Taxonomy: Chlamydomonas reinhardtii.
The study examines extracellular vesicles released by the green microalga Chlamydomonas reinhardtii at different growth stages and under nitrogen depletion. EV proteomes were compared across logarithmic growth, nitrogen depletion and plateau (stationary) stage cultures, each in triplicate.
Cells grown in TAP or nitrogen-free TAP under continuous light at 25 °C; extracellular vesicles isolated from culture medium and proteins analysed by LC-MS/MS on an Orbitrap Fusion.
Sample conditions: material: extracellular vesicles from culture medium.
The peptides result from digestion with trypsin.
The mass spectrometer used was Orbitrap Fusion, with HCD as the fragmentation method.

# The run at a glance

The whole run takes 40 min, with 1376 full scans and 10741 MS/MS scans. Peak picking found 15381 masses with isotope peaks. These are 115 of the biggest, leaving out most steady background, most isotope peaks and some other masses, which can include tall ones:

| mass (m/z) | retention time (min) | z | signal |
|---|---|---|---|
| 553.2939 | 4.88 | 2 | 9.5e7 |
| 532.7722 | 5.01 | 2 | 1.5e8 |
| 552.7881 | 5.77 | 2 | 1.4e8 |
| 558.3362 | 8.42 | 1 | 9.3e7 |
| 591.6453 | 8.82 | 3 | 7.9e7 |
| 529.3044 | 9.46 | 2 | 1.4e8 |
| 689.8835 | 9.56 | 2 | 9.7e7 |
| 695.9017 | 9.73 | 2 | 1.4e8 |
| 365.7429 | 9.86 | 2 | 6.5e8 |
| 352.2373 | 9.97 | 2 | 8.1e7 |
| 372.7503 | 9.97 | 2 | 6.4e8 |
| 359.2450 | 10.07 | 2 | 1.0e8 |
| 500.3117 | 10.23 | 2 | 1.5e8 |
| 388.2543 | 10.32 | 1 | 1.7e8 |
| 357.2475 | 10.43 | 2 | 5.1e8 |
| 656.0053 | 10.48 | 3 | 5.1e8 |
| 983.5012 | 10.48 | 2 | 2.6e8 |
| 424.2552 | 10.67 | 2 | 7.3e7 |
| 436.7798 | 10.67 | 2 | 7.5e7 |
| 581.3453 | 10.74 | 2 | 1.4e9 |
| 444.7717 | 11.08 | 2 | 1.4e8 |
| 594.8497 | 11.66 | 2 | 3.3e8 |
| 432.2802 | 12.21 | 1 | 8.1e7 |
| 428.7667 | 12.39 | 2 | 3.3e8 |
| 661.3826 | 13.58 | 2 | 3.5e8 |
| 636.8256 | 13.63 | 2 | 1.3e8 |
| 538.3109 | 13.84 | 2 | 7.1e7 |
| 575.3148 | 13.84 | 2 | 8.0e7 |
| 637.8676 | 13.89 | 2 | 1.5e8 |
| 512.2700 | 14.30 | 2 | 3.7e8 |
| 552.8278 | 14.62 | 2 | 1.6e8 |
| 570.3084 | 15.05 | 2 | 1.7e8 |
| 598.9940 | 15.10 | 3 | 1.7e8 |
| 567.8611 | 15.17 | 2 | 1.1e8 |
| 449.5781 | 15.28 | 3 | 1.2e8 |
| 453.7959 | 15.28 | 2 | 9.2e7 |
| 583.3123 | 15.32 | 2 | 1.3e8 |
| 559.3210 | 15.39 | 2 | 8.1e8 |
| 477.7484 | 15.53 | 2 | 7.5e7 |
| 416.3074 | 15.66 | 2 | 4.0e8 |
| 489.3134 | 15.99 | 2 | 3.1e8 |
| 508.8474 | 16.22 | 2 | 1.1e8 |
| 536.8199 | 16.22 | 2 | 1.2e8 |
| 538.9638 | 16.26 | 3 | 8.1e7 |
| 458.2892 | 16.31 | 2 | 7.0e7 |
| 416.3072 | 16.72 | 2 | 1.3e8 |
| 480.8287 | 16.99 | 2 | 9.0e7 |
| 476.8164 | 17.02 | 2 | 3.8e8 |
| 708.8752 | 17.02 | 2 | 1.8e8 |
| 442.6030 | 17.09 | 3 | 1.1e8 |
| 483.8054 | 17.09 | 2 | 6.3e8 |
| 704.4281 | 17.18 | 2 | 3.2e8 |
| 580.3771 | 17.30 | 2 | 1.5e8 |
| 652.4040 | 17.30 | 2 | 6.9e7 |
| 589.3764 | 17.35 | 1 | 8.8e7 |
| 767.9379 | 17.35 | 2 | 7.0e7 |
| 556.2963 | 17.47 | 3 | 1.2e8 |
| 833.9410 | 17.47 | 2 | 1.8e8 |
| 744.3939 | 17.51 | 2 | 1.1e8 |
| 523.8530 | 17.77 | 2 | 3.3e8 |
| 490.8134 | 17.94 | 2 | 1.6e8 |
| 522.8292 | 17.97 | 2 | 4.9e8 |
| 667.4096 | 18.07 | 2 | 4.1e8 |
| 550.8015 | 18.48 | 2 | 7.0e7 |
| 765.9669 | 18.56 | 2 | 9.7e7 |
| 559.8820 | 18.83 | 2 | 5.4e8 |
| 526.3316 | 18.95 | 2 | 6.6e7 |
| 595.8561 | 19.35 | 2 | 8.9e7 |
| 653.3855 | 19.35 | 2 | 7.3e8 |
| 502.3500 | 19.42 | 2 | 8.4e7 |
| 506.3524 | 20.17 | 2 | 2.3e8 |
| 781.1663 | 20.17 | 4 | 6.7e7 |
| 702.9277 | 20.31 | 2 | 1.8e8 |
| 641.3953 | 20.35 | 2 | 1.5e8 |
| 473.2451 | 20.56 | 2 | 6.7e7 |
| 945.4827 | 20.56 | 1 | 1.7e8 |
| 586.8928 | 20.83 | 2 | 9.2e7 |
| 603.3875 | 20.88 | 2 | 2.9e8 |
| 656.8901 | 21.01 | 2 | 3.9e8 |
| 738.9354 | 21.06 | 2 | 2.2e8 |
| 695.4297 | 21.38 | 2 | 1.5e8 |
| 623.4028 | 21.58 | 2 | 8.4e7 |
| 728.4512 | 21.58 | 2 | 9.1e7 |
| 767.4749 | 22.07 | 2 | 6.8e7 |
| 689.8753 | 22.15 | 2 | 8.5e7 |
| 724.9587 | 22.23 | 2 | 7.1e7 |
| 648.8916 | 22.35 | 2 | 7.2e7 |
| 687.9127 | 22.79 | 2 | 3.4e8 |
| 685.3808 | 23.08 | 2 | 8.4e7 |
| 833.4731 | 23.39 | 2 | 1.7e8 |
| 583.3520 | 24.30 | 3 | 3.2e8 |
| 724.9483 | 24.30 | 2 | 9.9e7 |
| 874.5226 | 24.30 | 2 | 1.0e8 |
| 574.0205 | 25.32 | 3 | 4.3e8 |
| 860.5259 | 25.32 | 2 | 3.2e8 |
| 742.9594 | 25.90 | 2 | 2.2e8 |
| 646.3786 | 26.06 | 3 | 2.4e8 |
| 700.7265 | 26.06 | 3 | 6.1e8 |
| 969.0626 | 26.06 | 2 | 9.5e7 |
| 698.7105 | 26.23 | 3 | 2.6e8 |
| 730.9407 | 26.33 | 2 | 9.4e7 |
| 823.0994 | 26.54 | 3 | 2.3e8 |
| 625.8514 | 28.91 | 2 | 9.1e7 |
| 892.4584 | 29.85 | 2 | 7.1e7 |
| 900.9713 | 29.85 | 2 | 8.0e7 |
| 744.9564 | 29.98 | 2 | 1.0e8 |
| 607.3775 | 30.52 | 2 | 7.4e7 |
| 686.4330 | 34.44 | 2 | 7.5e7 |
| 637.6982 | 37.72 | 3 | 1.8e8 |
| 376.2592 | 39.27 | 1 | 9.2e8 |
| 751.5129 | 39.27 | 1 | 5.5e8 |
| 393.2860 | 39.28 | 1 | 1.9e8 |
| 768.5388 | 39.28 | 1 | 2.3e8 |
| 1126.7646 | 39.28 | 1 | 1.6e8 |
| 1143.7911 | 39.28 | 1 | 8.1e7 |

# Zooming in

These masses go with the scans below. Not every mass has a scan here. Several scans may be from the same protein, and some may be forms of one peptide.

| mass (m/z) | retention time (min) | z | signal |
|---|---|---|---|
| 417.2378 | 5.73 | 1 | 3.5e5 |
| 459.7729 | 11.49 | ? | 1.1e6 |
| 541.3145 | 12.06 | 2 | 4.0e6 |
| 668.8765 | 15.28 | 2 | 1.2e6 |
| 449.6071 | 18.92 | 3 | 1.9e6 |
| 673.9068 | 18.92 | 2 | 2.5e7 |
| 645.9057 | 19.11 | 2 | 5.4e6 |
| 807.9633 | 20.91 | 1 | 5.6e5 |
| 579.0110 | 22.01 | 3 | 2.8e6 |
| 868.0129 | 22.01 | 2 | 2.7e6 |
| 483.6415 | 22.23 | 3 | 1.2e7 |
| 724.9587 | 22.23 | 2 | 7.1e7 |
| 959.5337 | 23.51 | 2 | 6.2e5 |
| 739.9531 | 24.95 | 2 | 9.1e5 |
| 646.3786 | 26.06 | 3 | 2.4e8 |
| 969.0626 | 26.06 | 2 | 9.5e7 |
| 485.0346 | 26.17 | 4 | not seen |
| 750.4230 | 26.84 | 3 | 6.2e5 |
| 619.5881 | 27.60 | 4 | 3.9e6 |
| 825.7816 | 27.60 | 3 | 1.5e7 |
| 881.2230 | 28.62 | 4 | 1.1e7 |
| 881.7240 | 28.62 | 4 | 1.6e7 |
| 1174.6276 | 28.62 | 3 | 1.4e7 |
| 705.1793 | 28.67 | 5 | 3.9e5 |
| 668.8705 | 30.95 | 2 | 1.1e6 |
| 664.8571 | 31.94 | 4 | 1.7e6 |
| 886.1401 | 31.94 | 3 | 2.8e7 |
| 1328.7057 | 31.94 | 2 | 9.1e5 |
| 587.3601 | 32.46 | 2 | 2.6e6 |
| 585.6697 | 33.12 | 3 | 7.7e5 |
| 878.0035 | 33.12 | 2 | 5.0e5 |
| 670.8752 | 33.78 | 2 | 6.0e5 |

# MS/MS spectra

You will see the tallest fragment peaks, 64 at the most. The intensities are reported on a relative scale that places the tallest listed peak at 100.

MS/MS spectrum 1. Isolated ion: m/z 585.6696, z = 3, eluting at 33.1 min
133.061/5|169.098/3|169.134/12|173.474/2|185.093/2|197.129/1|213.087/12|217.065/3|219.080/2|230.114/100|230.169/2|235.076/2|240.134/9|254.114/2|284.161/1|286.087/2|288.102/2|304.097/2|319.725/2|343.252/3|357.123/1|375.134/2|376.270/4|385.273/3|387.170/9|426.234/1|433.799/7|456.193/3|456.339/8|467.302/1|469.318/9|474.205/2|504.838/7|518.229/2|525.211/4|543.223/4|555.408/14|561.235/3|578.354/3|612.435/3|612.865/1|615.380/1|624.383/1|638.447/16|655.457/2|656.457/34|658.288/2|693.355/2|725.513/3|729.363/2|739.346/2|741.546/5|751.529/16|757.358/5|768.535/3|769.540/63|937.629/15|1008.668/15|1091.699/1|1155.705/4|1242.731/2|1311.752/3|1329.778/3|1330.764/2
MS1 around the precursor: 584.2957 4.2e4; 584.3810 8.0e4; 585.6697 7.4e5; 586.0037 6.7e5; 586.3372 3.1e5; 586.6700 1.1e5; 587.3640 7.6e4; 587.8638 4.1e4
Explained peaks: {"y1": 133.061, "y2": 230.114, "y4": 426.234, "b1": 343.252, "b2": 456.339, "b3": 555.408, "b4": 656.457, "b5": 769.540, "b7": 937.629, "b8": 1008.668, "b9": 1155.705, "b10": 1242.731, "b11": 1329.778, "y2-NH3": 213.087, "b4-H2O": 638.447, "b5-H2O": 751.529, "b9-CH4SO": 1091.699, "b11-H2O": 1311.752, "a5": 741.546, "int PA": 169.098, "int PV-CO": 169.134, "int SP": 185.093, "int PV": 197.129, "int M[Oxidation]S-H2O": 217.065, "int AM[Oxidation]": 219.080, "int M[Oxidation]S": 235.076, "int PAA": 240.134, "int SPV": 284.161, "int PAAM[Oxidation]": 387.170, "int PAAM[Oxidation]S": 474.205, "int PAAM[Oxidation]SS": 561.235, "tag ion": 230.169}
Best candidate: [TMT6plex]-LLVTLPAAM[Oxidation]SSPVPN, probability 0.99

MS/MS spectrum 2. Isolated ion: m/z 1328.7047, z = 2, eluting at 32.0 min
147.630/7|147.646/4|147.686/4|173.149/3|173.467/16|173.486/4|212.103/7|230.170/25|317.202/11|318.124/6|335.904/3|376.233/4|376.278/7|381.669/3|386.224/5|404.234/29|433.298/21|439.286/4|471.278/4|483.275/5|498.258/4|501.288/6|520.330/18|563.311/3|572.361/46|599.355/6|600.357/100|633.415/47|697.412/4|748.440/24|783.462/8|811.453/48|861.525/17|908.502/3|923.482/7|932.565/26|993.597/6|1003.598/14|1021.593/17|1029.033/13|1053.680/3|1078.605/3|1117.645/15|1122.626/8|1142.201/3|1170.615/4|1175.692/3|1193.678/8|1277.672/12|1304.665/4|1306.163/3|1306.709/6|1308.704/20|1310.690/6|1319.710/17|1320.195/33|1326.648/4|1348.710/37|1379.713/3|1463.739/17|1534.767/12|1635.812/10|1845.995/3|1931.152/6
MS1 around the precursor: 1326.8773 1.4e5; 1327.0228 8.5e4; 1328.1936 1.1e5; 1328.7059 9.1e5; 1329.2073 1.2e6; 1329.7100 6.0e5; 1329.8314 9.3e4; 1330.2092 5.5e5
Explained peaks: {"y1": 376.278, "y2": 433.298, "y3": 520.330, "y4": 633.415, "y5": 748.440, "y6": 861.525, "y7": 932.565, "y8": 1003.598, "y9": 1117.645, "y10": 1277.672, "y11": 1348.710, "y12": 1463.739, "y13": 1534.767, "y14": 1635.812, "y16 2+": 923.482, "y18 2+": 1029.033, "y21 2+": 1170.615, "b1": 317.202, "b2": 404.234, "b3": 501.288, "b4": 600.357, "b5": 697.412, "b6": 811.453, "b7": 908.502, "b8": 1021.593, "b9": 1122.626, "b10": 1193.678, "b11": 1308.704, "b2-H2O": 386.224, "b3-H2O": 483.275, "a4": 572.361, "a6": 783.462, "a8": 993.597, "precursor-H2O 2+": 1319.710, "precursor-NH3 2+": 1320.195, "int PN": 212.103, "int PLTAD": 498.258, "tag ion": 230.170}
Best candidate: [TMT6plex]-SSPVPNPLTADAC[Carbamidomethyl]NAALDLSGK[TMT6plex], probability 0.99

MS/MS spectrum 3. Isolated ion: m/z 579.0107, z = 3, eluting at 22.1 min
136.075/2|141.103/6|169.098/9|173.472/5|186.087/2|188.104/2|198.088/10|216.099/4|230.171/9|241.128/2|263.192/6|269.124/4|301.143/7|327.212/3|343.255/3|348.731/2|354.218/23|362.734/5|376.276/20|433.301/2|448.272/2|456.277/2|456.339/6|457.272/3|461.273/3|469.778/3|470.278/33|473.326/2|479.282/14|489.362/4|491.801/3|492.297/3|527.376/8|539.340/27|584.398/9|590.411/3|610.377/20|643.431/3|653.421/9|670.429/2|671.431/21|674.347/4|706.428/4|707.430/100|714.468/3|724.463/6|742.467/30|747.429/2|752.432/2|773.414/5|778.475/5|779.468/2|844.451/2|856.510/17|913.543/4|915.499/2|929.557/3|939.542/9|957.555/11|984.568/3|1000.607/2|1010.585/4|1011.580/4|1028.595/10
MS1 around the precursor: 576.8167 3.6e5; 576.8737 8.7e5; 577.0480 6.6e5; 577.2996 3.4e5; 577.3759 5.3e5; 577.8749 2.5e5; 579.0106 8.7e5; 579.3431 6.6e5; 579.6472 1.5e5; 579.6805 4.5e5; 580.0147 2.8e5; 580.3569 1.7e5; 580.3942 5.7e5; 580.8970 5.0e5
Explained peaks: {"y1": 376.276, "y2": 539.340, "y3": 610.377, "y4": 707.430, "y4 2+": 354.218, "b1": 343.255, "b2": 456.339, "b3": 527.376, "b4": 584.398, "b5": 671.431, "b6": 742.467, "b7": 856.510, "b8": 957.555, "b9": 1028.595, "b5-H2O": 653.421, "b6-H2O": 724.463, "b8-H2O": 939.542, "b9-H2O": 1010.585, "a5": 643.431, "a6": 714.468, "a8": 929.557, "a9": 1000.607, "int AP-CO": 141.103, "int AP": 169.098, "int AN": 186.087, "int NT-CO": 188.104, "int NT-H2O": 198.088, "int NT": 216.099, "immonium Y": 136.075, "tag ion": 230.171, "b9-H2O M+1": 1011.580}
Best candidate: [TMT6plex]-LLAGSANTAPAYK[TMT6plex], probability 0.99

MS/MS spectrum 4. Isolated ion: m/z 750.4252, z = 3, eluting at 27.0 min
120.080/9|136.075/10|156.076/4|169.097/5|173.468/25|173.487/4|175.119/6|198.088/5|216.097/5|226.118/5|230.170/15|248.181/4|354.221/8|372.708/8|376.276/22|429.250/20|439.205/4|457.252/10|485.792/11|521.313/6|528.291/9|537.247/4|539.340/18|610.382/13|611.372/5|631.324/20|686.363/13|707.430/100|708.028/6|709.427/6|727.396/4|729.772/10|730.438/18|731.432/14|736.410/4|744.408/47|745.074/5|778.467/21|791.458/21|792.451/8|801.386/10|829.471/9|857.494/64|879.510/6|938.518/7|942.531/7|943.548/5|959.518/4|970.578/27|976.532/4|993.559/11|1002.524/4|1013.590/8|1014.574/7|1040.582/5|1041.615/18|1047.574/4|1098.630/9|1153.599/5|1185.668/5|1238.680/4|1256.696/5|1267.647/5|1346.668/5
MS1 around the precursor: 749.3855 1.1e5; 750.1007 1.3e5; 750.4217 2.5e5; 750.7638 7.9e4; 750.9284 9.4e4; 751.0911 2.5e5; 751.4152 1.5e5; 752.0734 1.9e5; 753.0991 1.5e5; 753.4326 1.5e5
Relative to scan 3, the neutral mass is about 514.24 Da heavier. Shared peaks include that scan's y1, y2, y3, y4 and y4 2+. Moved by the same mass: scan 3's b1 to 857.494 (b6 here), b2 to 970.578 (b7 here), b3 to 1041.615 (b8 here), b4 to 1098.630 (b9 here), b5 to 1185.668 (b10 here).
Explained peaks: {"y1": 376.276, "y2": 539.340, "y3": 610.382, "y4": 707.430, "y4 2+": 354.221, "y5": 778.467, "y6": 879.510, "y7": 993.559, "b4": 631.324, "b5": 744.408, "b6": 857.494, "b7": 970.578, "b8": 1041.615, "b9": 1098.630, "b10": 1185.668, "b11": 1256.696, "y7-NH3": 976.532, "y8-NH3": 1047.574, "int AP": 169.097, "int TN-H2O": 198.088, "int TN": 216.097, "immonium Y": 136.075, "tag ion": 230.170}
Best candidate: [TMT6plex]-DTNALLLAGSANTAPAYK[TMT6plex], probability 0.99

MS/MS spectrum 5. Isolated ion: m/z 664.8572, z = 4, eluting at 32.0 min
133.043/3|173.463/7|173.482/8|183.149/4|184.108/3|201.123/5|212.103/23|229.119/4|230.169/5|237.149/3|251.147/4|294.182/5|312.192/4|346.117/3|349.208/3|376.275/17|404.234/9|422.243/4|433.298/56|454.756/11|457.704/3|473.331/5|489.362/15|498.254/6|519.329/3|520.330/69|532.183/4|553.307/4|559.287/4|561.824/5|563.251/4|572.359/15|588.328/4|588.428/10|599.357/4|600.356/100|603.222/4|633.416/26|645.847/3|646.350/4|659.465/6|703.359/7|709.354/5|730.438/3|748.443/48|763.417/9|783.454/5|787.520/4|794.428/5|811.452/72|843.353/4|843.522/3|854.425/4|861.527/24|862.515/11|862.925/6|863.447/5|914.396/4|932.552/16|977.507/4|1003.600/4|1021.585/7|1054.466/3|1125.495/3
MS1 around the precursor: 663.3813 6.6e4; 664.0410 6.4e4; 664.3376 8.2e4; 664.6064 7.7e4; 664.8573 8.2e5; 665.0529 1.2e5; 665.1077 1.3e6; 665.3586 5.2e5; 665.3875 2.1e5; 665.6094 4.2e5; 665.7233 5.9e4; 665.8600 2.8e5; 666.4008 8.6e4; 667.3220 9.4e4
Same neutral mass as scan 2, at another charge and at about the same time. The peaks in common include that scan's y1, y2, y3, y4, y5, y6, y7 and y8.
Explained peaks: {"y1": 376.275, "y2": 433.298, "y3": 520.330, "y4": 633.416, "y5": 748.443, "y6": 861.527, "y7": 932.552, "y8": 1003.600, "b2": 404.234, "b4": 600.356, "b6": 811.452, "b8": 1021.585, "y5-H2O": 730.438, "y6-H2O": 843.522, "b6-NH3": 794.428, "a4": 572.359, "a6": 783.454, "int PN-CO": 184.108, "int LS": 201.123, "int PN": 212.103, "int LD": 229.119, "int PVP": 294.182, "int PLT": 312.192, "int AC[Carbamidomethyl]N": 346.117, "int PNPL": 422.243, "int PLTAD": 498.254, "immonium C(cam)": 133.043, "tag ion": 230.169}
Best candidate: [TMT6plex]-SSPVPNPLTADAC[Carbamidomethyl]NAALDLSGK[TMT6plex], probability 0.99

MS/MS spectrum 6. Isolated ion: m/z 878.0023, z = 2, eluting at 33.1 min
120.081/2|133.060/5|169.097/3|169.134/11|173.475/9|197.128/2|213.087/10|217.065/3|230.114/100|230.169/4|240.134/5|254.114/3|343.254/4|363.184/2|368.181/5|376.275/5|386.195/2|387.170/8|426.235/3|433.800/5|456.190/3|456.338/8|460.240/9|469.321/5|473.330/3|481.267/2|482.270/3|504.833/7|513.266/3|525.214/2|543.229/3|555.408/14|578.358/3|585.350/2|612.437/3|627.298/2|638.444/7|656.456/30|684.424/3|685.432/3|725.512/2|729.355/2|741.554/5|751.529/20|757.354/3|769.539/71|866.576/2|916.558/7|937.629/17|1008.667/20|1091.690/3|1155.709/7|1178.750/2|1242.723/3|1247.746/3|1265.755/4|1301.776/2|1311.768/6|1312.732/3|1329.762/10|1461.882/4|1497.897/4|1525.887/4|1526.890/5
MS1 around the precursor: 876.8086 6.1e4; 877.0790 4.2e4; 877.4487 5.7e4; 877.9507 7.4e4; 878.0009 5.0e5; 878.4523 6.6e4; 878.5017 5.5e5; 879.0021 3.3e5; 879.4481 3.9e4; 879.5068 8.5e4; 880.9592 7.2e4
Same neutral mass as scan 1, in a different charge state and at about the same time. The peaks in common include that scan's b7, b8, b9, b10, b11, y1, y2 and y4.
Explained peaks: {"y1": 133.060, "y2": 230.114, "y4": 426.235, "y5": 513.266, "b1": 343.254, "b2": 456.338, "b3": 555.408, "b4": 656.456, "b5": 769.539, "b7": 937.629, "b8": 1008.667, "b9": 1155.709, "b10": 1242.723, "b11": 1329.762, "b13": 1525.887, "y2-NH3": 213.087, "b4-H2O": 638.444, "b5-H2O": 751.529, "b13-CH4SO": 1461.882, "a11": 1301.776, "a13": 1497.897, "int PA": 169.097, "int PV-CO": 169.134, "int PV": 197.128, "int PAA": 240.134, "int PAAM[Oxidation]": 387.170, "tag ion": 230.169, "b13 M+1": 1526.890}
Best candidate: [TMT6plex]-LLVTLPAAM[Oxidation]SSPVPN, probability 0.99

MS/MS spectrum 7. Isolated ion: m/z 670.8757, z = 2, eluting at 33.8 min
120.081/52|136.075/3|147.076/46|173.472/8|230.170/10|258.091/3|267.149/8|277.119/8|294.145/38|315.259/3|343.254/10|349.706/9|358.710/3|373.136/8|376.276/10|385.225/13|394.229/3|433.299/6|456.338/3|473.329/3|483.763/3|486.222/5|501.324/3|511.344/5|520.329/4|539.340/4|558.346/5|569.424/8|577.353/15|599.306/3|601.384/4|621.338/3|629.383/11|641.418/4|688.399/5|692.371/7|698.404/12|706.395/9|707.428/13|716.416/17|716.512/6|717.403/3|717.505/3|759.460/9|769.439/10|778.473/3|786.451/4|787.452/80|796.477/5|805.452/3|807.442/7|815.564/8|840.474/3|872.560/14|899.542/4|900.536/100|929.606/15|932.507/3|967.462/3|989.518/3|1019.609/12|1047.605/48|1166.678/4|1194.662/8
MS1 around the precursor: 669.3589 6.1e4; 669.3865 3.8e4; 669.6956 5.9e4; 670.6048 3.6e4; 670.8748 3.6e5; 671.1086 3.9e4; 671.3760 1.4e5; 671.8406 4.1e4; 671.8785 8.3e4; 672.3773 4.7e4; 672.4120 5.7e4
Explained peaks: {"y1": 147.076, "y2": 294.145, "b1": 343.254, "b3": 501.324, "b4": 558.346, "b5": 629.383, "b6": 716.416, "b7": 787.452, "b8": 900.536, "b9": 1047.605, "y2-NH3": 277.119, "b6-H2O": 698.404, "b7-H2O": 769.439, "a1": 315.259, "a3": 473.329, "a5": 601.384, "a7": 759.460, "a9": 1019.609, "immonium F": 120.081, "tag ion": 230.170}
Best candidate: [TMT6plex]-LGTGASALFFQ, probability 0.99

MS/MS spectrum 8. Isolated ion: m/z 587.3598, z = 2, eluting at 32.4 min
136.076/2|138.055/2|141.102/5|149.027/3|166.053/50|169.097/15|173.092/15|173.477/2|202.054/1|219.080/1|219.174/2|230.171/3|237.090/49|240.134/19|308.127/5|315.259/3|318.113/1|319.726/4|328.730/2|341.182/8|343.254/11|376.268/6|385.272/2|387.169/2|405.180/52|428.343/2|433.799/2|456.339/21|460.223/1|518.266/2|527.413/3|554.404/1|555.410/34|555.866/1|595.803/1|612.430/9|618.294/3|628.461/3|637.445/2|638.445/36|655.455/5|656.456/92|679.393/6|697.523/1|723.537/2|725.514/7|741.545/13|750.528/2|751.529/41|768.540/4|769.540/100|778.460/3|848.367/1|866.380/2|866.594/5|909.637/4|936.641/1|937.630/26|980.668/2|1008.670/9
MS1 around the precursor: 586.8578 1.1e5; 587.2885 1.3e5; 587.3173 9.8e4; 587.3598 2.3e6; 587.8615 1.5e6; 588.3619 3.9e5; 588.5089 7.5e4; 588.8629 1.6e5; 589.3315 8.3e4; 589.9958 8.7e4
Relative to scan 1, the neutral mass is about 581.28 Da lighter. The peaks in common include scan 1's b1, b2, b3, b4, b5, b7 and b8.
Explained peaks: {"y1": 166.053, "y2": 237.090, "y3": 308.127, "y4": 405.180, "y5": 518.266, "b1": 343.254, "b2": 456.339, "b3": 555.410, "b4": 656.456, "b5": 769.540, "b6": 866.594, "b7": 937.630, "b8": 1008.670, "y2-CH4SO": 173.092, "y2-H2O": 219.080, "y4-CH4SO": 341.182, "y4-H2O": 387.169, "b4-H2O": 638.445, "b5-H2O": 751.529, "a1": 315.259, "a2": 428.343, "a3": 527.413, "a4": 628.461, "a5": 741.545, "a7": 909.637, "a8": 980.668, "int PA-CO": 141.102, "int PA": 169.097, "int PAA": 240.134, "tag ion": 230.171}
Best candidate: [TMT6plex]-LLVTLPAAM[Oxidation], probability 0.99

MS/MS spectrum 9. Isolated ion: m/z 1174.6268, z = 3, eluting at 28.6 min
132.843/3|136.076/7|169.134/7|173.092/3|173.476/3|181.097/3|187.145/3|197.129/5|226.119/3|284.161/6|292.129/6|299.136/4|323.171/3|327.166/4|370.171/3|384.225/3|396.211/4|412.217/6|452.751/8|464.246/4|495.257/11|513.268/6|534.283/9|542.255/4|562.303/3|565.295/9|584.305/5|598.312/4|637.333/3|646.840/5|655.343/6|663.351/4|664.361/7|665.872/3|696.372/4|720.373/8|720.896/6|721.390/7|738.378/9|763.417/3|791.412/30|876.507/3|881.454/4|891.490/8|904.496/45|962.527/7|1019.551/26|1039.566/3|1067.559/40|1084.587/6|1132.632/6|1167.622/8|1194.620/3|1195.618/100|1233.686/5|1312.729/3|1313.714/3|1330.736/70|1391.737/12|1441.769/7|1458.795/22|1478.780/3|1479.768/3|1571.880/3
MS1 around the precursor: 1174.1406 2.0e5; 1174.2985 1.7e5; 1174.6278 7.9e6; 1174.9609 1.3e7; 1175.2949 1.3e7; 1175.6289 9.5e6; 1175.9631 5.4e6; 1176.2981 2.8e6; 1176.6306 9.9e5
Explained peaks: {"y4": 464.246, "y5": 565.295, "y6": 664.361, "y8": 891.490, "y9": 962.527, "y10": 1019.551, "y11": 1132.632, "y12": 1233.686, "y13": 1330.736, "y13 2+": 665.872, "y14": 1458.795, "y15": 1571.880, "b4": 562.303, "b5": 663.351, "b6": 720.373, "b7": 791.412, "b8": 904.496, "b9": 1067.559, "b10": 1195.618, "b12": 1391.737, "b13": 1478.780, "y13-H2O": 1312.729, "y13-NH3": 1313.714, "y14-NH3": 1441.769, "y14-H2O 2+": 720.896, "y14-NH3 2+": 721.390, "a7": 763.417, "a9": 1039.566, "a10": 1167.622, "int PV-CO": 169.134, "int AT": 173.092, "int PV": 197.129, "int QP": 226.119, "int PVS": 284.161, "int YQ": 292.129, "int QPT": 327.166, "int QPVS": 412.217, "int PVSGAT": 513.268, "immonium Y": 136.076}
Best candidate: [TMT6plex]-GTSSTGALYQPVSGATAATIQPTIGAVQVTTSTR, probability 0.99

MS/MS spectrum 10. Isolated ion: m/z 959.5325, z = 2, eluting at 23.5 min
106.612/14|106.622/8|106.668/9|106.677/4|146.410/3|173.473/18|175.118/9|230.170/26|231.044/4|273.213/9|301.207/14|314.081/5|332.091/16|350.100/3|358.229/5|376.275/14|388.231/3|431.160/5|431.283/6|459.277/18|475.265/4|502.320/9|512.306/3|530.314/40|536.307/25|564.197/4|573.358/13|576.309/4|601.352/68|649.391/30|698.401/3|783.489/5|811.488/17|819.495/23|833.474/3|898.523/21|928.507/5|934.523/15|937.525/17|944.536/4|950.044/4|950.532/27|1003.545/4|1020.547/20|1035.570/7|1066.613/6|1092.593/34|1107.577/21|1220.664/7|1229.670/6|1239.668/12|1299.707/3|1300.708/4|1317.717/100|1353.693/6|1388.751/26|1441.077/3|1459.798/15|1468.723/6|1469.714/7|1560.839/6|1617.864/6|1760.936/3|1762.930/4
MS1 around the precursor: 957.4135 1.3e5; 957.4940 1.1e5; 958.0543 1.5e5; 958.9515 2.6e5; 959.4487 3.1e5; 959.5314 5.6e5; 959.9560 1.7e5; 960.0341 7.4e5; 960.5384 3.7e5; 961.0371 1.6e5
Explained peaks: {"y1": 175.118, "y4": 388.231, "y5": 475.265, "y6": 576.309, "y10": 1020.547, "y11": 1107.577, "y12": 1220.664, "y13": 1317.717, "y14": 1388.751, "y15": 1459.798, "y16": 1560.839, "y17": 1617.864, "b1": 301.207, "b2": 358.229, "b3": 459.277, "b4": 530.314, "b5": 601.352, "b6": 698.401, "b7": 811.488, "b8": 898.523, "b10": 1066.613, "b11": 1229.670, "y13-H2O": 1299.707, "y13-NH3": 1300.708, "b4-H2O": 512.306, "a1": 273.213, "a3": 431.283, "a4": 502.320, "a5": 573.358, "a7": 783.489, "precursor-H2O 2+": 950.532, "tag ion": 230.170}
Best candidate: [TMT6plex]-AGTAAPISPAYLTSAAAR, probability 0.99

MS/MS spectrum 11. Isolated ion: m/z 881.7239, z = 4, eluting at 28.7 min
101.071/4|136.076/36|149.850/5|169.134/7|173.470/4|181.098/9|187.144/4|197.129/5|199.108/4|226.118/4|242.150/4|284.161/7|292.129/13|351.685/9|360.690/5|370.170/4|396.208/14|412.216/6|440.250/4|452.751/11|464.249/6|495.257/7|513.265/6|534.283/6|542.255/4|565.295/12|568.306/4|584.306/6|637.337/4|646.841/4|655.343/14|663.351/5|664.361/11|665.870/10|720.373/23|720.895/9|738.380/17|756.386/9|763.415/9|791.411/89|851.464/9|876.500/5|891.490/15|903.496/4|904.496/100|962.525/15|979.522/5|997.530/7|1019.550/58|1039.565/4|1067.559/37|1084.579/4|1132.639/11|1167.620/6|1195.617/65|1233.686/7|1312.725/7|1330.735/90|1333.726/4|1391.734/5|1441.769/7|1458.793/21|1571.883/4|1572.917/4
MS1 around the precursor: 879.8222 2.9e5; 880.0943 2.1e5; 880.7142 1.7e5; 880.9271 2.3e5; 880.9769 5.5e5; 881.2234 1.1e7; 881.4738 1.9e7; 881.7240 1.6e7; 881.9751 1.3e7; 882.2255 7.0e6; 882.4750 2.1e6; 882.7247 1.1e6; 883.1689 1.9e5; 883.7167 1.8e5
Explained peaks: {"y4": 464.249, "y5": 565.295, "y6": 664.361, "y8": 891.490, "y9": 962.525, "y10": 1019.550, "y11": 1132.639, "y12": 1233.686, "y13": 1330.735, "y13 2+": 665.870, "y14": 1458.793, "y15": 1571.883, "b5": 663.351, "b6": 720.373, "b7": 791.411, "b8": 904.496, "b9": 1067.559, "b10": 1195.617, "b12": 1391.734, "y13-H2O": 1312.725, "y14-NH3": 1441.769, "y14-H2O 2+": 720.895, "a7": 763.415, "a8": 876.500, "a9": 1039.565, "a10": 1167.620, "int PV-CO": 169.134, "int PT-H2O": 181.098, "int PV": 197.129, "int PT": 199.108, "int QP": 226.118, "int IQ": 242.150, "int PVS": 284.161, "int YQ": 292.129, "int TIQP": 440.250, "int PVSGAT": 513.265, "immonium Q": 101.071, "immonium Y": 136.076}
Best candidate: [TMT6plex]-GTSSTGALYQPVSGATAATIQPTIGAVQVTTSTR at M+2, probability 0.99

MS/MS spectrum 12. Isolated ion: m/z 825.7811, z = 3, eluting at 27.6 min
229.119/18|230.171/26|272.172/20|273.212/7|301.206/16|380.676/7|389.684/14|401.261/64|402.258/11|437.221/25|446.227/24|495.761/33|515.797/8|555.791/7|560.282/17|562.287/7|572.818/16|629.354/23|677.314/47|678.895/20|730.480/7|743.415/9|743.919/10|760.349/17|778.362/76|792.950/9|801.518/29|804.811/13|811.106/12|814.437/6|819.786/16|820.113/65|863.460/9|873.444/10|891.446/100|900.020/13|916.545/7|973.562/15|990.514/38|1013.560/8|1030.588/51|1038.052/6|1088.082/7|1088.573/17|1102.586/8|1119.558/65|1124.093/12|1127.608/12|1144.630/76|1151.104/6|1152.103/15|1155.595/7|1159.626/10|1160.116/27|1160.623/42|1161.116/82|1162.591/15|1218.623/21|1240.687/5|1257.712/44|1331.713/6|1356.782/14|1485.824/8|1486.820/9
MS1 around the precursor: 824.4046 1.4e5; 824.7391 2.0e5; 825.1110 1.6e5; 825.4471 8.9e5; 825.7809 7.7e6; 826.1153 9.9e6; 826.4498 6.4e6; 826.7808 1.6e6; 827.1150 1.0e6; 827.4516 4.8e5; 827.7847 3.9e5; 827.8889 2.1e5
Explained peaks: {"y2": 272.172, "y4": 730.480, "y5": 801.518, "y5 2+": 401.261, "y6": 916.545, "y7": 973.562, "y8": 1030.588, "y8 2+": 515.797, "y9": 1144.630, "y9 2+": 572.818, "y10": 1257.712, "y11": 1356.782, "y11 2+": 678.895, "y12": 1485.824, "y12 2+": 743.415, "y13 2+": 792.950, "y15 2+": 900.020, "b1": 301.206, "b2": 402.258, "b3": 562.287, "b4": 677.314, "b5": 778.362, "b6": 891.446, "b7": 990.514, "b8": 1119.558, "b9": 1218.623, "b10": 1331.713, "b17 2+": 1102.586, "b18 2+": 1151.104, "y8-NH3": 1013.560, "y9-NH3": 1127.608, "y10-NH3": 1240.687, "b5-H2O": 760.349, "a1": 273.212, "precursor-H2O 3+": 819.786, "precursor-NH3 3+": 820.113, "int VE": 229.119, "tag ion": 230.171, "y12 2+ M+1": 743.919, "y12 M+1": 1486.820}
Best candidate: [TMT6plex]-ATC[Carbamidomethyl]DTIVEVLNGGDATK[TMT6plex]PR, probability 0.99

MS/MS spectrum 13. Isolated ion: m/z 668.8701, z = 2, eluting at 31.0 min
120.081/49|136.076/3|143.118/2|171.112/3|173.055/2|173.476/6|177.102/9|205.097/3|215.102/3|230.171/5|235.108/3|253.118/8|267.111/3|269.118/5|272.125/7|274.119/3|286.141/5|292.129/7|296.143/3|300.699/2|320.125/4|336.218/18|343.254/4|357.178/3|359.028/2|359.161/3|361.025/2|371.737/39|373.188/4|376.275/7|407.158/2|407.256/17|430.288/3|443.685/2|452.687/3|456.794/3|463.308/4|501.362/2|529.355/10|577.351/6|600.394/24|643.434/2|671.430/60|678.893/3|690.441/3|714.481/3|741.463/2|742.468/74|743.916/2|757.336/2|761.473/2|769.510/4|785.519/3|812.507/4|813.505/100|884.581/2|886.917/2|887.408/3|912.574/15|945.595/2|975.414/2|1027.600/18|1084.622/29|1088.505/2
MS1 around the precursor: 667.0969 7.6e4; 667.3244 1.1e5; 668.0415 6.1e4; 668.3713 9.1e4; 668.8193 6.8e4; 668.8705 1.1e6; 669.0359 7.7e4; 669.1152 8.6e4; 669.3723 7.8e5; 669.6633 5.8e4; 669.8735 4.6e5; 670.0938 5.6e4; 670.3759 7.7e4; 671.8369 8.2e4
Explained peaks: {"y2": 253.118, "b1": 343.254, "b2": 430.288, "b3": 529.355, "b4": 600.394, "b5": 671.430, "b6": 742.468, "b7": 813.505, "b8": 912.574, "b9": 1027.600, "b10": 1084.622, "y2-H2O": 235.108, "y3-H2O": 292.129, "y4-H2O": 407.158, "a3": 501.362, "a5": 643.434, "a8": 884.581, "int VA-CO": 143.118, "int VA": 171.112, "int DG": 173.055, "int GF-CO": 177.102, "int GF": 205.097, "int VD": 215.102, "int VDG": 272.125, "int AVD": 286.141, "int DGF": 320.125, "int AAVD": 357.178, "immonium F": 120.081, "tag ion": 230.171}
Best candidate: [TMT6plex]-LSVAAAAVDGFS, probability 0.99

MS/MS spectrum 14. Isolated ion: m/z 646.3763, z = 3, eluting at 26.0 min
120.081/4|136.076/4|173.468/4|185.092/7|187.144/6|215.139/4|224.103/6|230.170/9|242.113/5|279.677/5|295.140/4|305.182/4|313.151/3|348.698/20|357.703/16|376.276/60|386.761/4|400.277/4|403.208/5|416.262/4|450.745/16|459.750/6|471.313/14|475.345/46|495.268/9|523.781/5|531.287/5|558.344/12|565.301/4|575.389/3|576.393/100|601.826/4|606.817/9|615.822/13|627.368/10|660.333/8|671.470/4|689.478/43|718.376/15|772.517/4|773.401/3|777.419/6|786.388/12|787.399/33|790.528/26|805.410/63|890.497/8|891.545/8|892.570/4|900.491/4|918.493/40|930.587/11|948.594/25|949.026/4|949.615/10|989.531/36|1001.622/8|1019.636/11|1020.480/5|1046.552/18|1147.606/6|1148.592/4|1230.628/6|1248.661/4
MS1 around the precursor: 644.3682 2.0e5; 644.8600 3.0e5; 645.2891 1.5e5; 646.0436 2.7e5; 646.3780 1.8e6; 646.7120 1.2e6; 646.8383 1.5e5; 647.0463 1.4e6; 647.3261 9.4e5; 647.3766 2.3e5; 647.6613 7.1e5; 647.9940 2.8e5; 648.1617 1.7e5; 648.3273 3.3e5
Explained peaks: {"y1": 376.276, "y2": 475.345, "y3": 576.393, "y4": 689.478, "y5": 790.528, "y7": 948.594, "y8": 1019.636, "b2": 400.277, "b3": 471.313, "b4": 558.344, "b5": 718.376, "b6": 805.410, "b7": 918.493, "b8": 989.531, "b9": 1046.552, "b10": 1147.606, "y4-H2O": 671.470, "y5-H2O": 772.517, "y5-H2O 2+": 386.761, "y7-H2O": 930.587, "y8-H2O": 1001.622, "b6-H2O": 787.399, "b7-H2O": 900.491, "b11-H2O": 1230.628, "a6": 777.419, "a7": 890.497, "int TL-CO": 187.144, "int TL": 215.139, "tag ion": 230.170}
Best candidate: [TMT6plex]-GLASC[Carbamidomethyl]SLAGTTLTVK[TMT6plex], probability 0.99

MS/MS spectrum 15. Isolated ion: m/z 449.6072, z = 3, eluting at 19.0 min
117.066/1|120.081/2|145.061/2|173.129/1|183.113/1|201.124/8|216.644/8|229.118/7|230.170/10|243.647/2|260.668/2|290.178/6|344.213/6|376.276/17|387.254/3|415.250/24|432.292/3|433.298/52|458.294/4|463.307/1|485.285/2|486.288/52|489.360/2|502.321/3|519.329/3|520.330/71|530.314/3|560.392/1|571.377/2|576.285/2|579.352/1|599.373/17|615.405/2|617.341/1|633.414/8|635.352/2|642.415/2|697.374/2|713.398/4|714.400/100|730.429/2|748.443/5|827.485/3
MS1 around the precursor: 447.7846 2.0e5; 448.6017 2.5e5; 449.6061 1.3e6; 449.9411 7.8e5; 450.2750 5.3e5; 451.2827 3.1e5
Compared with scan 2, the neutral mass is about 1309.60 Da lighter. Recurring here: that scan's y1, y2, y3, y4 and y5.
Explained peaks: {"y1": 376.276, "y2": 433.298, "y3": 520.330, "y3 2+": 260.668, "y4": 633.414, "y5": 748.443, "b1": 344.213, "b2": 415.250, "b3": 486.288, "b4": 599.373, "b5": 714.400, "b6": 827.485, "y3-H2O": 502.321, "y4-H2O": 615.405, "y5-H2O": 730.429, "b5-NH3": 697.374, "a2": 387.254, "a3": 458.294, "a4": 571.377, "int SG-CO": 117.066, "int SG": 145.061, "int LS-CO": 173.129, "int LS-H2O": 183.113, "int LS": 201.124, "int LD": 229.118, "tag ion": 230.170}
Best candidate: [TMT6plex]-NAALDLSGK[TMT6plex], probability 0.99

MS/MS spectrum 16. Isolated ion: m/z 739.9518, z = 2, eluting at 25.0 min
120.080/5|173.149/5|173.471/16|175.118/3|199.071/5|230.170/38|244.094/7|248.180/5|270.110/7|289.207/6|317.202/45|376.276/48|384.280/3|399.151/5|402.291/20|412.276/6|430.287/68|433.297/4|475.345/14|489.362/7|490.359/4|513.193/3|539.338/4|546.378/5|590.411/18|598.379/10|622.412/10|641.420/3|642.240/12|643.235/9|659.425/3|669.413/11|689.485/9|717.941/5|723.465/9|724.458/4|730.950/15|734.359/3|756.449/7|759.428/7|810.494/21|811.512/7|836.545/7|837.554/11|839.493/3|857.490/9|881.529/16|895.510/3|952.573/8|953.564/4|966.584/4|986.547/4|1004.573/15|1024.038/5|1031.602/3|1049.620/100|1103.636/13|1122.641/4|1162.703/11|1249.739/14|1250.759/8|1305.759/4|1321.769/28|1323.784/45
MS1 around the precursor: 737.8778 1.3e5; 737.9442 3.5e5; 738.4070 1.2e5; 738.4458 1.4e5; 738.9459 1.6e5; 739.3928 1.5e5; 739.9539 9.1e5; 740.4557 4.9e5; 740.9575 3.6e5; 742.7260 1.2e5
Explained peaks: {"y1": 376.276, "y2": 475.345, "y3": 622.412, "y4": 723.465, "y5": 810.494, "y6": 881.529, "y7": 952.573, "y8": 1049.620, "y9": 1162.703, "b1": 317.202, "b2": 430.287, "b4": 598.379, "b5": 669.413, "b6": 756.449, "b7": 857.490, "b8": 1004.573, "b9": 1103.636, "y8-H2O": 1031.602, "b2-H2O": 412.276, "b7-H2O": 839.493, "b8-H2O": 986.547, "a1": 289.207, "a2": 402.291, "a5": 641.420, "precursor-H2O 2+": 730.950, "immonium F": 120.080, "tag ion": 230.170}
Best candidate: [TMT6plex]-SLPAASTFVK[TMT6plex], probability 0.99

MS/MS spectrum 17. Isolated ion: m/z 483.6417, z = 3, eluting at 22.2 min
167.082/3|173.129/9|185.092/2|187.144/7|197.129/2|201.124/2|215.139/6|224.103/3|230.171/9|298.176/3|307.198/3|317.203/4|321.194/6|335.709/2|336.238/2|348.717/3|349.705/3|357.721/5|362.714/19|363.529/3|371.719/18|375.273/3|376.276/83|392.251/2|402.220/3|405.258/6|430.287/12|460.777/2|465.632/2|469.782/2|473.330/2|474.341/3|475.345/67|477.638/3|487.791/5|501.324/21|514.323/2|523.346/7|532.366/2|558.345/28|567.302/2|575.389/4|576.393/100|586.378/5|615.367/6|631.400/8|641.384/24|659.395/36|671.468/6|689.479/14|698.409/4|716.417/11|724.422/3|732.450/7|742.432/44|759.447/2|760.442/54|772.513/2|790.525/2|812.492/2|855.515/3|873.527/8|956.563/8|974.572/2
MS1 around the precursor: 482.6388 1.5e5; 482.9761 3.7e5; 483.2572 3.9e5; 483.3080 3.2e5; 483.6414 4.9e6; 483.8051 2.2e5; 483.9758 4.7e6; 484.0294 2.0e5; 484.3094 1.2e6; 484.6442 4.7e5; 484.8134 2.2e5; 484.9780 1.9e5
Compared with scan 14, the neutral mass is about 488.20 Da lighter. Recurring here: scan 14's y1, y2, y3, y4 and y5. Moved by the same mass: that scan's b6 to 317.203 (b1 here), b7 to 430.287 (b2 here), b8 to 501.324 (b3 here), b9 to 558.345 (b4 here), b10 to 659.395 (b5 here).
Explained peaks: {"y1": 376.276, "y2": 475.345, "y3": 576.393, "y4": 689.479, "y5": 790.525, "b1": 317.203, "b2": 430.287, "b3": 501.324, "b4": 558.345, "b5": 659.395, "b6": 760.442, "b7": 873.527, "b8": 974.572, "y4-H2O": 671.468, "y4-H2O 2+": 336.238, "y5-H2O": 772.513, "b5-H2O": 641.384, "b6-H2O": 742.432, "b7-H2O": 855.515, "b8-H2O": 956.563, "a3": 473.330, "a5": 631.400, "a6": 732.450, "precursor-H2O 3+": 477.638, "int TV-CO": 173.129, "int TL-CO": 187.144, "int TL-H2O": 197.129, "int TV": 201.124, "int TL": 215.139, "tag ion": 230.171}
Best candidate: [TMT6plex]-SLAGTTLTVK[TMT6plex], probability 0.99

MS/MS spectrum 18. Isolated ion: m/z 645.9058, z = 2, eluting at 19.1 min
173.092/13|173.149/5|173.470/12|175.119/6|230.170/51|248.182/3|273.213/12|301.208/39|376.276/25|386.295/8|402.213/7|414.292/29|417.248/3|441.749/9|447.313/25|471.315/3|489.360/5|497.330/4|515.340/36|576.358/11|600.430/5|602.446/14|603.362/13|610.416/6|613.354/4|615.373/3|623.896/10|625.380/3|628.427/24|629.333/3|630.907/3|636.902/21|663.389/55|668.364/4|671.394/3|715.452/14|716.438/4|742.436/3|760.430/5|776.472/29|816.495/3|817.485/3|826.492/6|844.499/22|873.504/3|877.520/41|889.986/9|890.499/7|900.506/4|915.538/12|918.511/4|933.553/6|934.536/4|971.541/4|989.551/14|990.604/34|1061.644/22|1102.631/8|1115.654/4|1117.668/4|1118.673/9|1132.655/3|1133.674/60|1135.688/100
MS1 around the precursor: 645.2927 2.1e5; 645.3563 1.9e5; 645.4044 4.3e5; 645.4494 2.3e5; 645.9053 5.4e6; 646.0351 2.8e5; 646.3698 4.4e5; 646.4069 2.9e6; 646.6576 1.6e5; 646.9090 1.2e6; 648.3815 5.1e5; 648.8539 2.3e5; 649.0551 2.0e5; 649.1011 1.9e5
Explained peaks: {"y1": 376.276, "y2": 447.313, "y3": 576.358, "y4": 663.389, "y5": 776.472, "y6": 877.520, "y7": 990.604, "b1": 301.208, "b2": 414.292, "b3": 515.340, "b4": 628.427, "b5": 715.452, "b6": 844.499, "b7": 915.538, "b3-H2O": 497.330, "b4-H2O": 610.416, "b6-H2O": 826.492, "a1": 273.213, "a2": 386.295, "a4": 600.430, "precursor-H2O 2+": 636.902, "tag ion": 230.170}
Best candidate: [TMT6plex]-ALTISEAK[TMT6plex], probability 0.99

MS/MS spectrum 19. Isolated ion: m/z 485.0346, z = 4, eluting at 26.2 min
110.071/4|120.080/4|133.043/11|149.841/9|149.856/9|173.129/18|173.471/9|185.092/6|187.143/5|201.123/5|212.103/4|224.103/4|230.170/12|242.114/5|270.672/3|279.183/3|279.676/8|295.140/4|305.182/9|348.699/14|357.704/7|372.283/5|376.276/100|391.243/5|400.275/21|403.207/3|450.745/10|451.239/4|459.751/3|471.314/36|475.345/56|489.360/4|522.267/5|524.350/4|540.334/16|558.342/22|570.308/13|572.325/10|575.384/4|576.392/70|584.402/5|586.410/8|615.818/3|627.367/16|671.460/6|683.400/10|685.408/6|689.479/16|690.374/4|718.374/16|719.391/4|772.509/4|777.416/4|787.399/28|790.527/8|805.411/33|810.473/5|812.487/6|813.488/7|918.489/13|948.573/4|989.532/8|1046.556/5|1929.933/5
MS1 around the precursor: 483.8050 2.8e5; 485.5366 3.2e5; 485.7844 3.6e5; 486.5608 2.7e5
Same neutral mass as scan 14, at another charge and at about the same time. The peaks in common include scan 14's b7, b8, b9, y1, y2, y3, y4 and y5.
Explained peaks: {"y1": 376.276, "y2": 475.345, "y3": 576.392, "y4": 689.479, "y5": 790.527, "b2": 400.275, "b3": 471.314, "b4": 558.342, "b5": 718.374, "b6": 805.411, "b7": 918.489, "b8": 989.532, "b9": 1046.556, "y4-H2O": 671.460, "y5-H2O": 772.509, "b4-H2O": 540.334, "b6-H2O": 787.399, "a2": 372.283, "a6": 777.416, "int SL-CO": 173.129, "int SL": 201.123, "immonium C(cam)": 133.043, "tag ion": 230.170}
Best candidate: [TMT6plex]-GLASC[Carbamidomethyl]SLAGTTLTVK[TMT6plex], probability 0.99

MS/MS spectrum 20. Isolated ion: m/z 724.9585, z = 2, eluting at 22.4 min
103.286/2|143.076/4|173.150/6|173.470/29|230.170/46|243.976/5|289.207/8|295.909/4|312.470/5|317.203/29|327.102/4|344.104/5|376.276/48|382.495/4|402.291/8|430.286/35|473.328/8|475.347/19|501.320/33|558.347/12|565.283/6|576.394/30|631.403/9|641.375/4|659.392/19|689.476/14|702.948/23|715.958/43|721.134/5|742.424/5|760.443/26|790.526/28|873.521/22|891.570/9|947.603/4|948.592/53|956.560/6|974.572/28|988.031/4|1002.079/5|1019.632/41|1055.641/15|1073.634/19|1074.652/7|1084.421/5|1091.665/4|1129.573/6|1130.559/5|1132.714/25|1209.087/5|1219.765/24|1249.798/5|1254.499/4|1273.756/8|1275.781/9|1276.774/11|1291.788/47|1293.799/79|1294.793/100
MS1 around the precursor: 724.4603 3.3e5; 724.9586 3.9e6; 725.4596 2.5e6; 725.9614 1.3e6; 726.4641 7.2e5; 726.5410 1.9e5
Same neutral mass as scan 17, at another charge and at about the same time. The peaks in common include that scan's b6, b7, b8, y1, y2, y3, y4 and y5.
Explained peaks: {"y1": 376.276, "y2": 475.347, "y3": 576.394, "y4": 689.476, "y5": 790.526, "y6": 891.570, "y7": 948.592, "y8": 1019.632, "y9": 1132.714, "b1": 317.203, "b2": 430.286, "b3": 501.320, "b4": 558.347, "b5": 659.392, "b6": 760.443, "b7": 873.521, "b8": 974.572, "b9": 1073.634, "b5-H2O": 641.375, "b6-H2O": 742.424, "b8-H2O": 956.560, "b9-H2O": 1055.641, "a1": 289.207, "a2": 402.291, "a3": 473.328, "precursor-H2O 2+": 715.958, "tag ion": 230.170}
Best candidate: [TMT6plex]-SLAGTTLTVK[TMT6plex], probability 0.99

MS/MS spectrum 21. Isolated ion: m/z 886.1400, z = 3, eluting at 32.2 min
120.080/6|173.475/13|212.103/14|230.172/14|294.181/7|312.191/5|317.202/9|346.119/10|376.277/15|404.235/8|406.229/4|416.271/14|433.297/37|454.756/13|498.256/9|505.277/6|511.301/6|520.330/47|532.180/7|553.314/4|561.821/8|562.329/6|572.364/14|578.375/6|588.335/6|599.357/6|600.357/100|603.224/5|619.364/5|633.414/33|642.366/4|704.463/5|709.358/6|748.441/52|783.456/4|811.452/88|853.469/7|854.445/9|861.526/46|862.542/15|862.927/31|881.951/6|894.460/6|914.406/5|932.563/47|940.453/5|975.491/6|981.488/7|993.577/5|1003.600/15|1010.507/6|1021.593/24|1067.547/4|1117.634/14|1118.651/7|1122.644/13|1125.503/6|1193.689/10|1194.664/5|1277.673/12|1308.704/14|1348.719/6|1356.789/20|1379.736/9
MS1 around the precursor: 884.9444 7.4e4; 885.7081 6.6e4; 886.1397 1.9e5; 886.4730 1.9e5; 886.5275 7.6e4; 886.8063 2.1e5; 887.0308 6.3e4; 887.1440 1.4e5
Same neutral mass as scan 5, in a different charge state and at about the same time. Recurring here: that scan's y1, y2, y3, y4, y5, y6, y7 and y8.
Explained peaks: {"y1": 376.277, "y2": 433.297, "y3": 520.330, "y4": 633.414, "y5": 748.441, "y6": 861.526, "y7": 932.563, "y8": 1003.600, "y9": 1117.634, "y10": 1277.673, "y11": 1348.719, "b1": 317.202, "b2": 404.235, "b4": 600.357, "b6": 811.452, "b8": 1021.593, "b9": 1122.644, "b11": 1308.704, "b12": 1379.736, "y2-NH3": 416.271, "a4": 572.364, "a6": 783.456, "int PN": 212.103, "int PVP": 294.181, "int PLT": 312.191, "int AC[Carbamidomethyl]N": 346.119, "int PLTAD": 498.256, "int PVPNP": 505.277, "tag ion": 230.172}
Best candidate: [TMT6plex]-SSPVPNPLTADAC[Carbamidomethyl]NAALDLSGK[TMT6plex], probability 0.99

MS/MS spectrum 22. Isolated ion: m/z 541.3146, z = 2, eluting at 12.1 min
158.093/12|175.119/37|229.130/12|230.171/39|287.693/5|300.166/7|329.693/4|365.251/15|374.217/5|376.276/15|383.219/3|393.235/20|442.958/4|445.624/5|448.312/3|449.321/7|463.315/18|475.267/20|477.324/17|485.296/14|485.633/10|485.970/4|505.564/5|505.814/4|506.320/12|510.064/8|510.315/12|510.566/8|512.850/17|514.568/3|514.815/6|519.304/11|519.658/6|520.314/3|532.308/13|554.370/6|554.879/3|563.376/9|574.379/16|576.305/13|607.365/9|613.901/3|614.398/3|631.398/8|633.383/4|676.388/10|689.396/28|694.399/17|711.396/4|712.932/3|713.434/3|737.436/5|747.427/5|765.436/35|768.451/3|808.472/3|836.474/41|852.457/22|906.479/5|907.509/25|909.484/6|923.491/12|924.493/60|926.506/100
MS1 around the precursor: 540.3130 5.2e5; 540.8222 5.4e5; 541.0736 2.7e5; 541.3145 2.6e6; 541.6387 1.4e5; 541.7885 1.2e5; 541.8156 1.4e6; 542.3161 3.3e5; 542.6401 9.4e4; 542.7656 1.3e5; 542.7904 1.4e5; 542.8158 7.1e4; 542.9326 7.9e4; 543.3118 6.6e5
Relative to scan 10, this peptide measures about 836.44 Da lighter. Shared peaks include that scan's y1, y5 and y6. Moved by the same mass: that scan's b11 to 393.235 (b1 here).
Explained peaks: {"y1": 175.119, "y5": 475.267, "y6": 576.305, "y7": 689.396, "b1": 393.235, "b2": 506.320, "b3": 607.365, "b4": 694.399, "b5": 765.436, "b6": 836.474, "b7": 907.509, "y1-NH3": 158.093, "y2-NH3": 229.130, "y3-NH3": 300.166, "b4-H2O": 676.388, "b5-H2O": 747.427, "precursor-H2O 2+": 532.308, "tag ion": 230.171}
Best candidate: [TMT6plex]-YLTSAAAR, probability 0.99

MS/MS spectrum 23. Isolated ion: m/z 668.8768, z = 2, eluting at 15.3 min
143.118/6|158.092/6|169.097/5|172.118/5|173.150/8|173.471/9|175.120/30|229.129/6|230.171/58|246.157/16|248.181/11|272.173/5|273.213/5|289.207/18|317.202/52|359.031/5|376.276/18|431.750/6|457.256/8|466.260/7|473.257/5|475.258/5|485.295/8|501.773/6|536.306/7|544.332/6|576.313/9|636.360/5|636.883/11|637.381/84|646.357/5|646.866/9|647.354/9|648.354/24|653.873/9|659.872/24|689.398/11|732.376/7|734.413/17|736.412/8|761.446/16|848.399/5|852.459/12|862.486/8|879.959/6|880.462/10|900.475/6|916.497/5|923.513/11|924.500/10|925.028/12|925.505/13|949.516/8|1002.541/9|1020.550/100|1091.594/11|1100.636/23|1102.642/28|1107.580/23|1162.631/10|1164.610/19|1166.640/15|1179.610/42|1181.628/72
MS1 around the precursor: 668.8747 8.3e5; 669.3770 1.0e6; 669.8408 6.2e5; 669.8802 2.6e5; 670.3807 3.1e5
Compared with scan 22, this peptide measures about 255.12 Da heavier. The peaks in common include scan 22's y1, y5, y6 and y7. Moved by the same mass: scan 22's b1 to 648.354 (b4 here), b2 to 761.446 (b5 here), b3 to 862.486 (b6 here), b4 to 949.516 (b7 here), b5 to 1020.550 (b8 here).
Explained peaks: {"y1": 175.120, "y2": 246.157, "y5": 475.258, "y6": 576.313, "y7": 689.398, "y8": 852.459, "b1": 317.202, "b3": 485.295, "b4": 648.354, "b5": 761.446, "b6": 862.486, "b7": 949.516, "b8": 1020.550, "b9": 1091.594, "b10": 1162.631, "y1-NH3": 158.092, "y2-NH3": 229.129, "y5-H2O": 457.256, "y10-H2O 2+": 501.773, "b8-H2O": 1002.541, "a1": 289.207, "precursor-H2O 2+": 659.872, "tag ion": 230.171}
Best candidate: [TMT6plex]-SPAYLTSAAAR, probability 0.99

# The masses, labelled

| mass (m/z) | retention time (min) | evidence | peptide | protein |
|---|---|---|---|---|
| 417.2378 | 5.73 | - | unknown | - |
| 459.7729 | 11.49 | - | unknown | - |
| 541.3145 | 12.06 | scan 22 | [TMT6plex]-YLTSAAAR | Uncharacterized protein (A0A2K3DCH9) |
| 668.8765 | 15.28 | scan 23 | [TMT6plex]-SPAYLTSAAAR | Uncharacterized protein (A0A2K3DCH9) |
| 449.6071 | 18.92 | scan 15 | [TMT6plex]-NAALDLSGK[TMT6plex] | Uncharacterized protein (A0A2K3DCH9) |
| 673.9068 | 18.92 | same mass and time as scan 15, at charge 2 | [TMT6plex]-NAALDLSGK[TMT6plex] | Uncharacterized protein (A0A2K3DCH9) |
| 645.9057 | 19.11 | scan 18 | [TMT6plex]-ALTISEAK[TMT6plex] | Uncharacterized protein (A0A2K3DCH9) |
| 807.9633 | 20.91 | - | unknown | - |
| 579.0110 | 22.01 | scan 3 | [TMT6plex]-LLAGSANTAPAYK[TMT6plex] | Uncharacterized protein (A0A2K3DCH9) |
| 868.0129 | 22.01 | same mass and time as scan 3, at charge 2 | [TMT6plex]-LLAGSANTAPAYK[TMT6plex] | Uncharacterized protein (A0A2K3DCH9) |
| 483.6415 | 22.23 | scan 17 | [TMT6plex]-SLAGTTLTVK[TMT6plex] | Uncharacterized protein (A0A2K3DCH9) |
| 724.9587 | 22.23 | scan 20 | [TMT6plex]-SLAGTTLTVK[TMT6plex] | Uncharacterized protein (A0A2K3DCH9) |
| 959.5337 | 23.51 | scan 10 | [TMT6plex]-AGTAAPISPAYLTSAAAR | Uncharacterized protein (A0A2K3DCH9) |
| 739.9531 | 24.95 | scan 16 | [TMT6plex]-SLPAASTFVK[TMT6plex] | Uncharacterized protein (A0A2K3DCH9) |
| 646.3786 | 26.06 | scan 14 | [TMT6plex]-GLASC[Carbamidomethyl]SLAGTTLTVK[TMT6plex] | Uncharacterized protein (A0A2K3DCH9) |
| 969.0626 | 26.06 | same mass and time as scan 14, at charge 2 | [TMT6plex]-GLASC[Carbamidomethyl]SLAGTTLTVK[TMT6plex] | Uncharacterized protein (A0A2K3DCH9) |
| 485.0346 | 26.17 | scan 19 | [TMT6plex]-GLASC[Carbamidomethyl]SLAGTTLTVK[TMT6plex] | Uncharacterized protein (A0A2K3DCH9) |
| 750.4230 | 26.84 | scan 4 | [TMT6plex]-DTNALLLAGSANTAPAYK[TMT6plex] | Uncharacterized protein (A0A2K3DCH9) |
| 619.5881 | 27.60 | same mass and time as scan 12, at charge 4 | [TMT6plex]-ATC[Carbamidomethyl]DTIVEVLNGGDATK[TMT6plex]PR | Uncharacterized protein (A0A2K3DCH9) |
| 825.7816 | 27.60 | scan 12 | [TMT6plex]-ATC[Carbamidomethyl]DTIVEVLNGGDATK[TMT6plex]PR | Uncharacterized protein (A0A2K3DCH9) |
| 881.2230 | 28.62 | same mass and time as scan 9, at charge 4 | [TMT6plex]-GTSSTGALYQPVSGATAATIQPTIGAVQVTTSTR | Uncharacterized protein (A0A2K3DCH9) |
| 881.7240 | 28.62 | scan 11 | [TMT6plex]-GTSSTGALYQPVSGATAATIQPTIGAVQVTTSTR at M+2 | Uncharacterized protein (A0A2K3DCH9) |
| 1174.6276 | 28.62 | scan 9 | [TMT6plex]-GTSSTGALYQPVSGATAATIQPTIGAVQVTTSTR | Uncharacterized protein (A0A2K3DCH9) |
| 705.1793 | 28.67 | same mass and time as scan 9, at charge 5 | [TMT6plex]-GTSSTGALYQPVSGATAATIQPTIGAVQVTTSTR | Uncharacterized protein (A0A2K3DCH9) |
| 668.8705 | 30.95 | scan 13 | [TMT6plex]-LSVAAAAVDGFS | Uncharacterized protein (A0A2K3DCH9) |
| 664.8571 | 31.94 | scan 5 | [TMT6plex]-SSPVPNPLTADAC[Carbamidomethyl]NAALDLSGK[TMT6plex] | Uncharacterized protein (A0A2K3DCH9) |
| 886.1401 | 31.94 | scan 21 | [TMT6plex]-SSPVPNPLTADAC[Carbamidomethyl]NAALDLSGK[TMT6plex] | Uncharacterized protein (A0A2K3DCH9) |
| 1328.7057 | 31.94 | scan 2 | [TMT6plex]-SSPVPNPLTADAC[Carbamidomethyl]NAALDLSGK[TMT6plex] | Uncharacterized protein (A0A2K3DCH9) |
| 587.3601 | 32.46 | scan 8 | [TMT6plex]-LLVTLPAAM[Oxidation] | Uncharacterized protein (A0A2K3DCH9) |
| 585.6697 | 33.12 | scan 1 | [TMT6plex]-LLVTLPAAM[Oxidation]SSPVPN | Uncharacterized protein (A0A2K3DCH9) |
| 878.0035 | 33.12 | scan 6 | [TMT6plex]-LLVTLPAAM[Oxidation]SSPVPN | Uncharacterized protein (A0A2K3DCH9) |
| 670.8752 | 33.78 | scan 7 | [TMT6plex]-LGTGASALFFQ | Uncharacterized protein (A0A2K3DCH9) |

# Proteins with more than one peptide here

- Scans 1, 2, 3, 4, 5, 6, 7, 8, 9, 10, 11, 12, 13, 14, 15, 16, 17, 18, 19, 20, 21, 22 and 23: 17 peptides of Uncharacterized protein (CHLRE_09g392867v5, A0A2K3DCH9). These scans cover residues 720-727, 743-754, 905-969, 1008-1018, 1046-1055, 1195-1209, 1228-1245, 1355-1372 and 1395-1413 of its 4389 residues.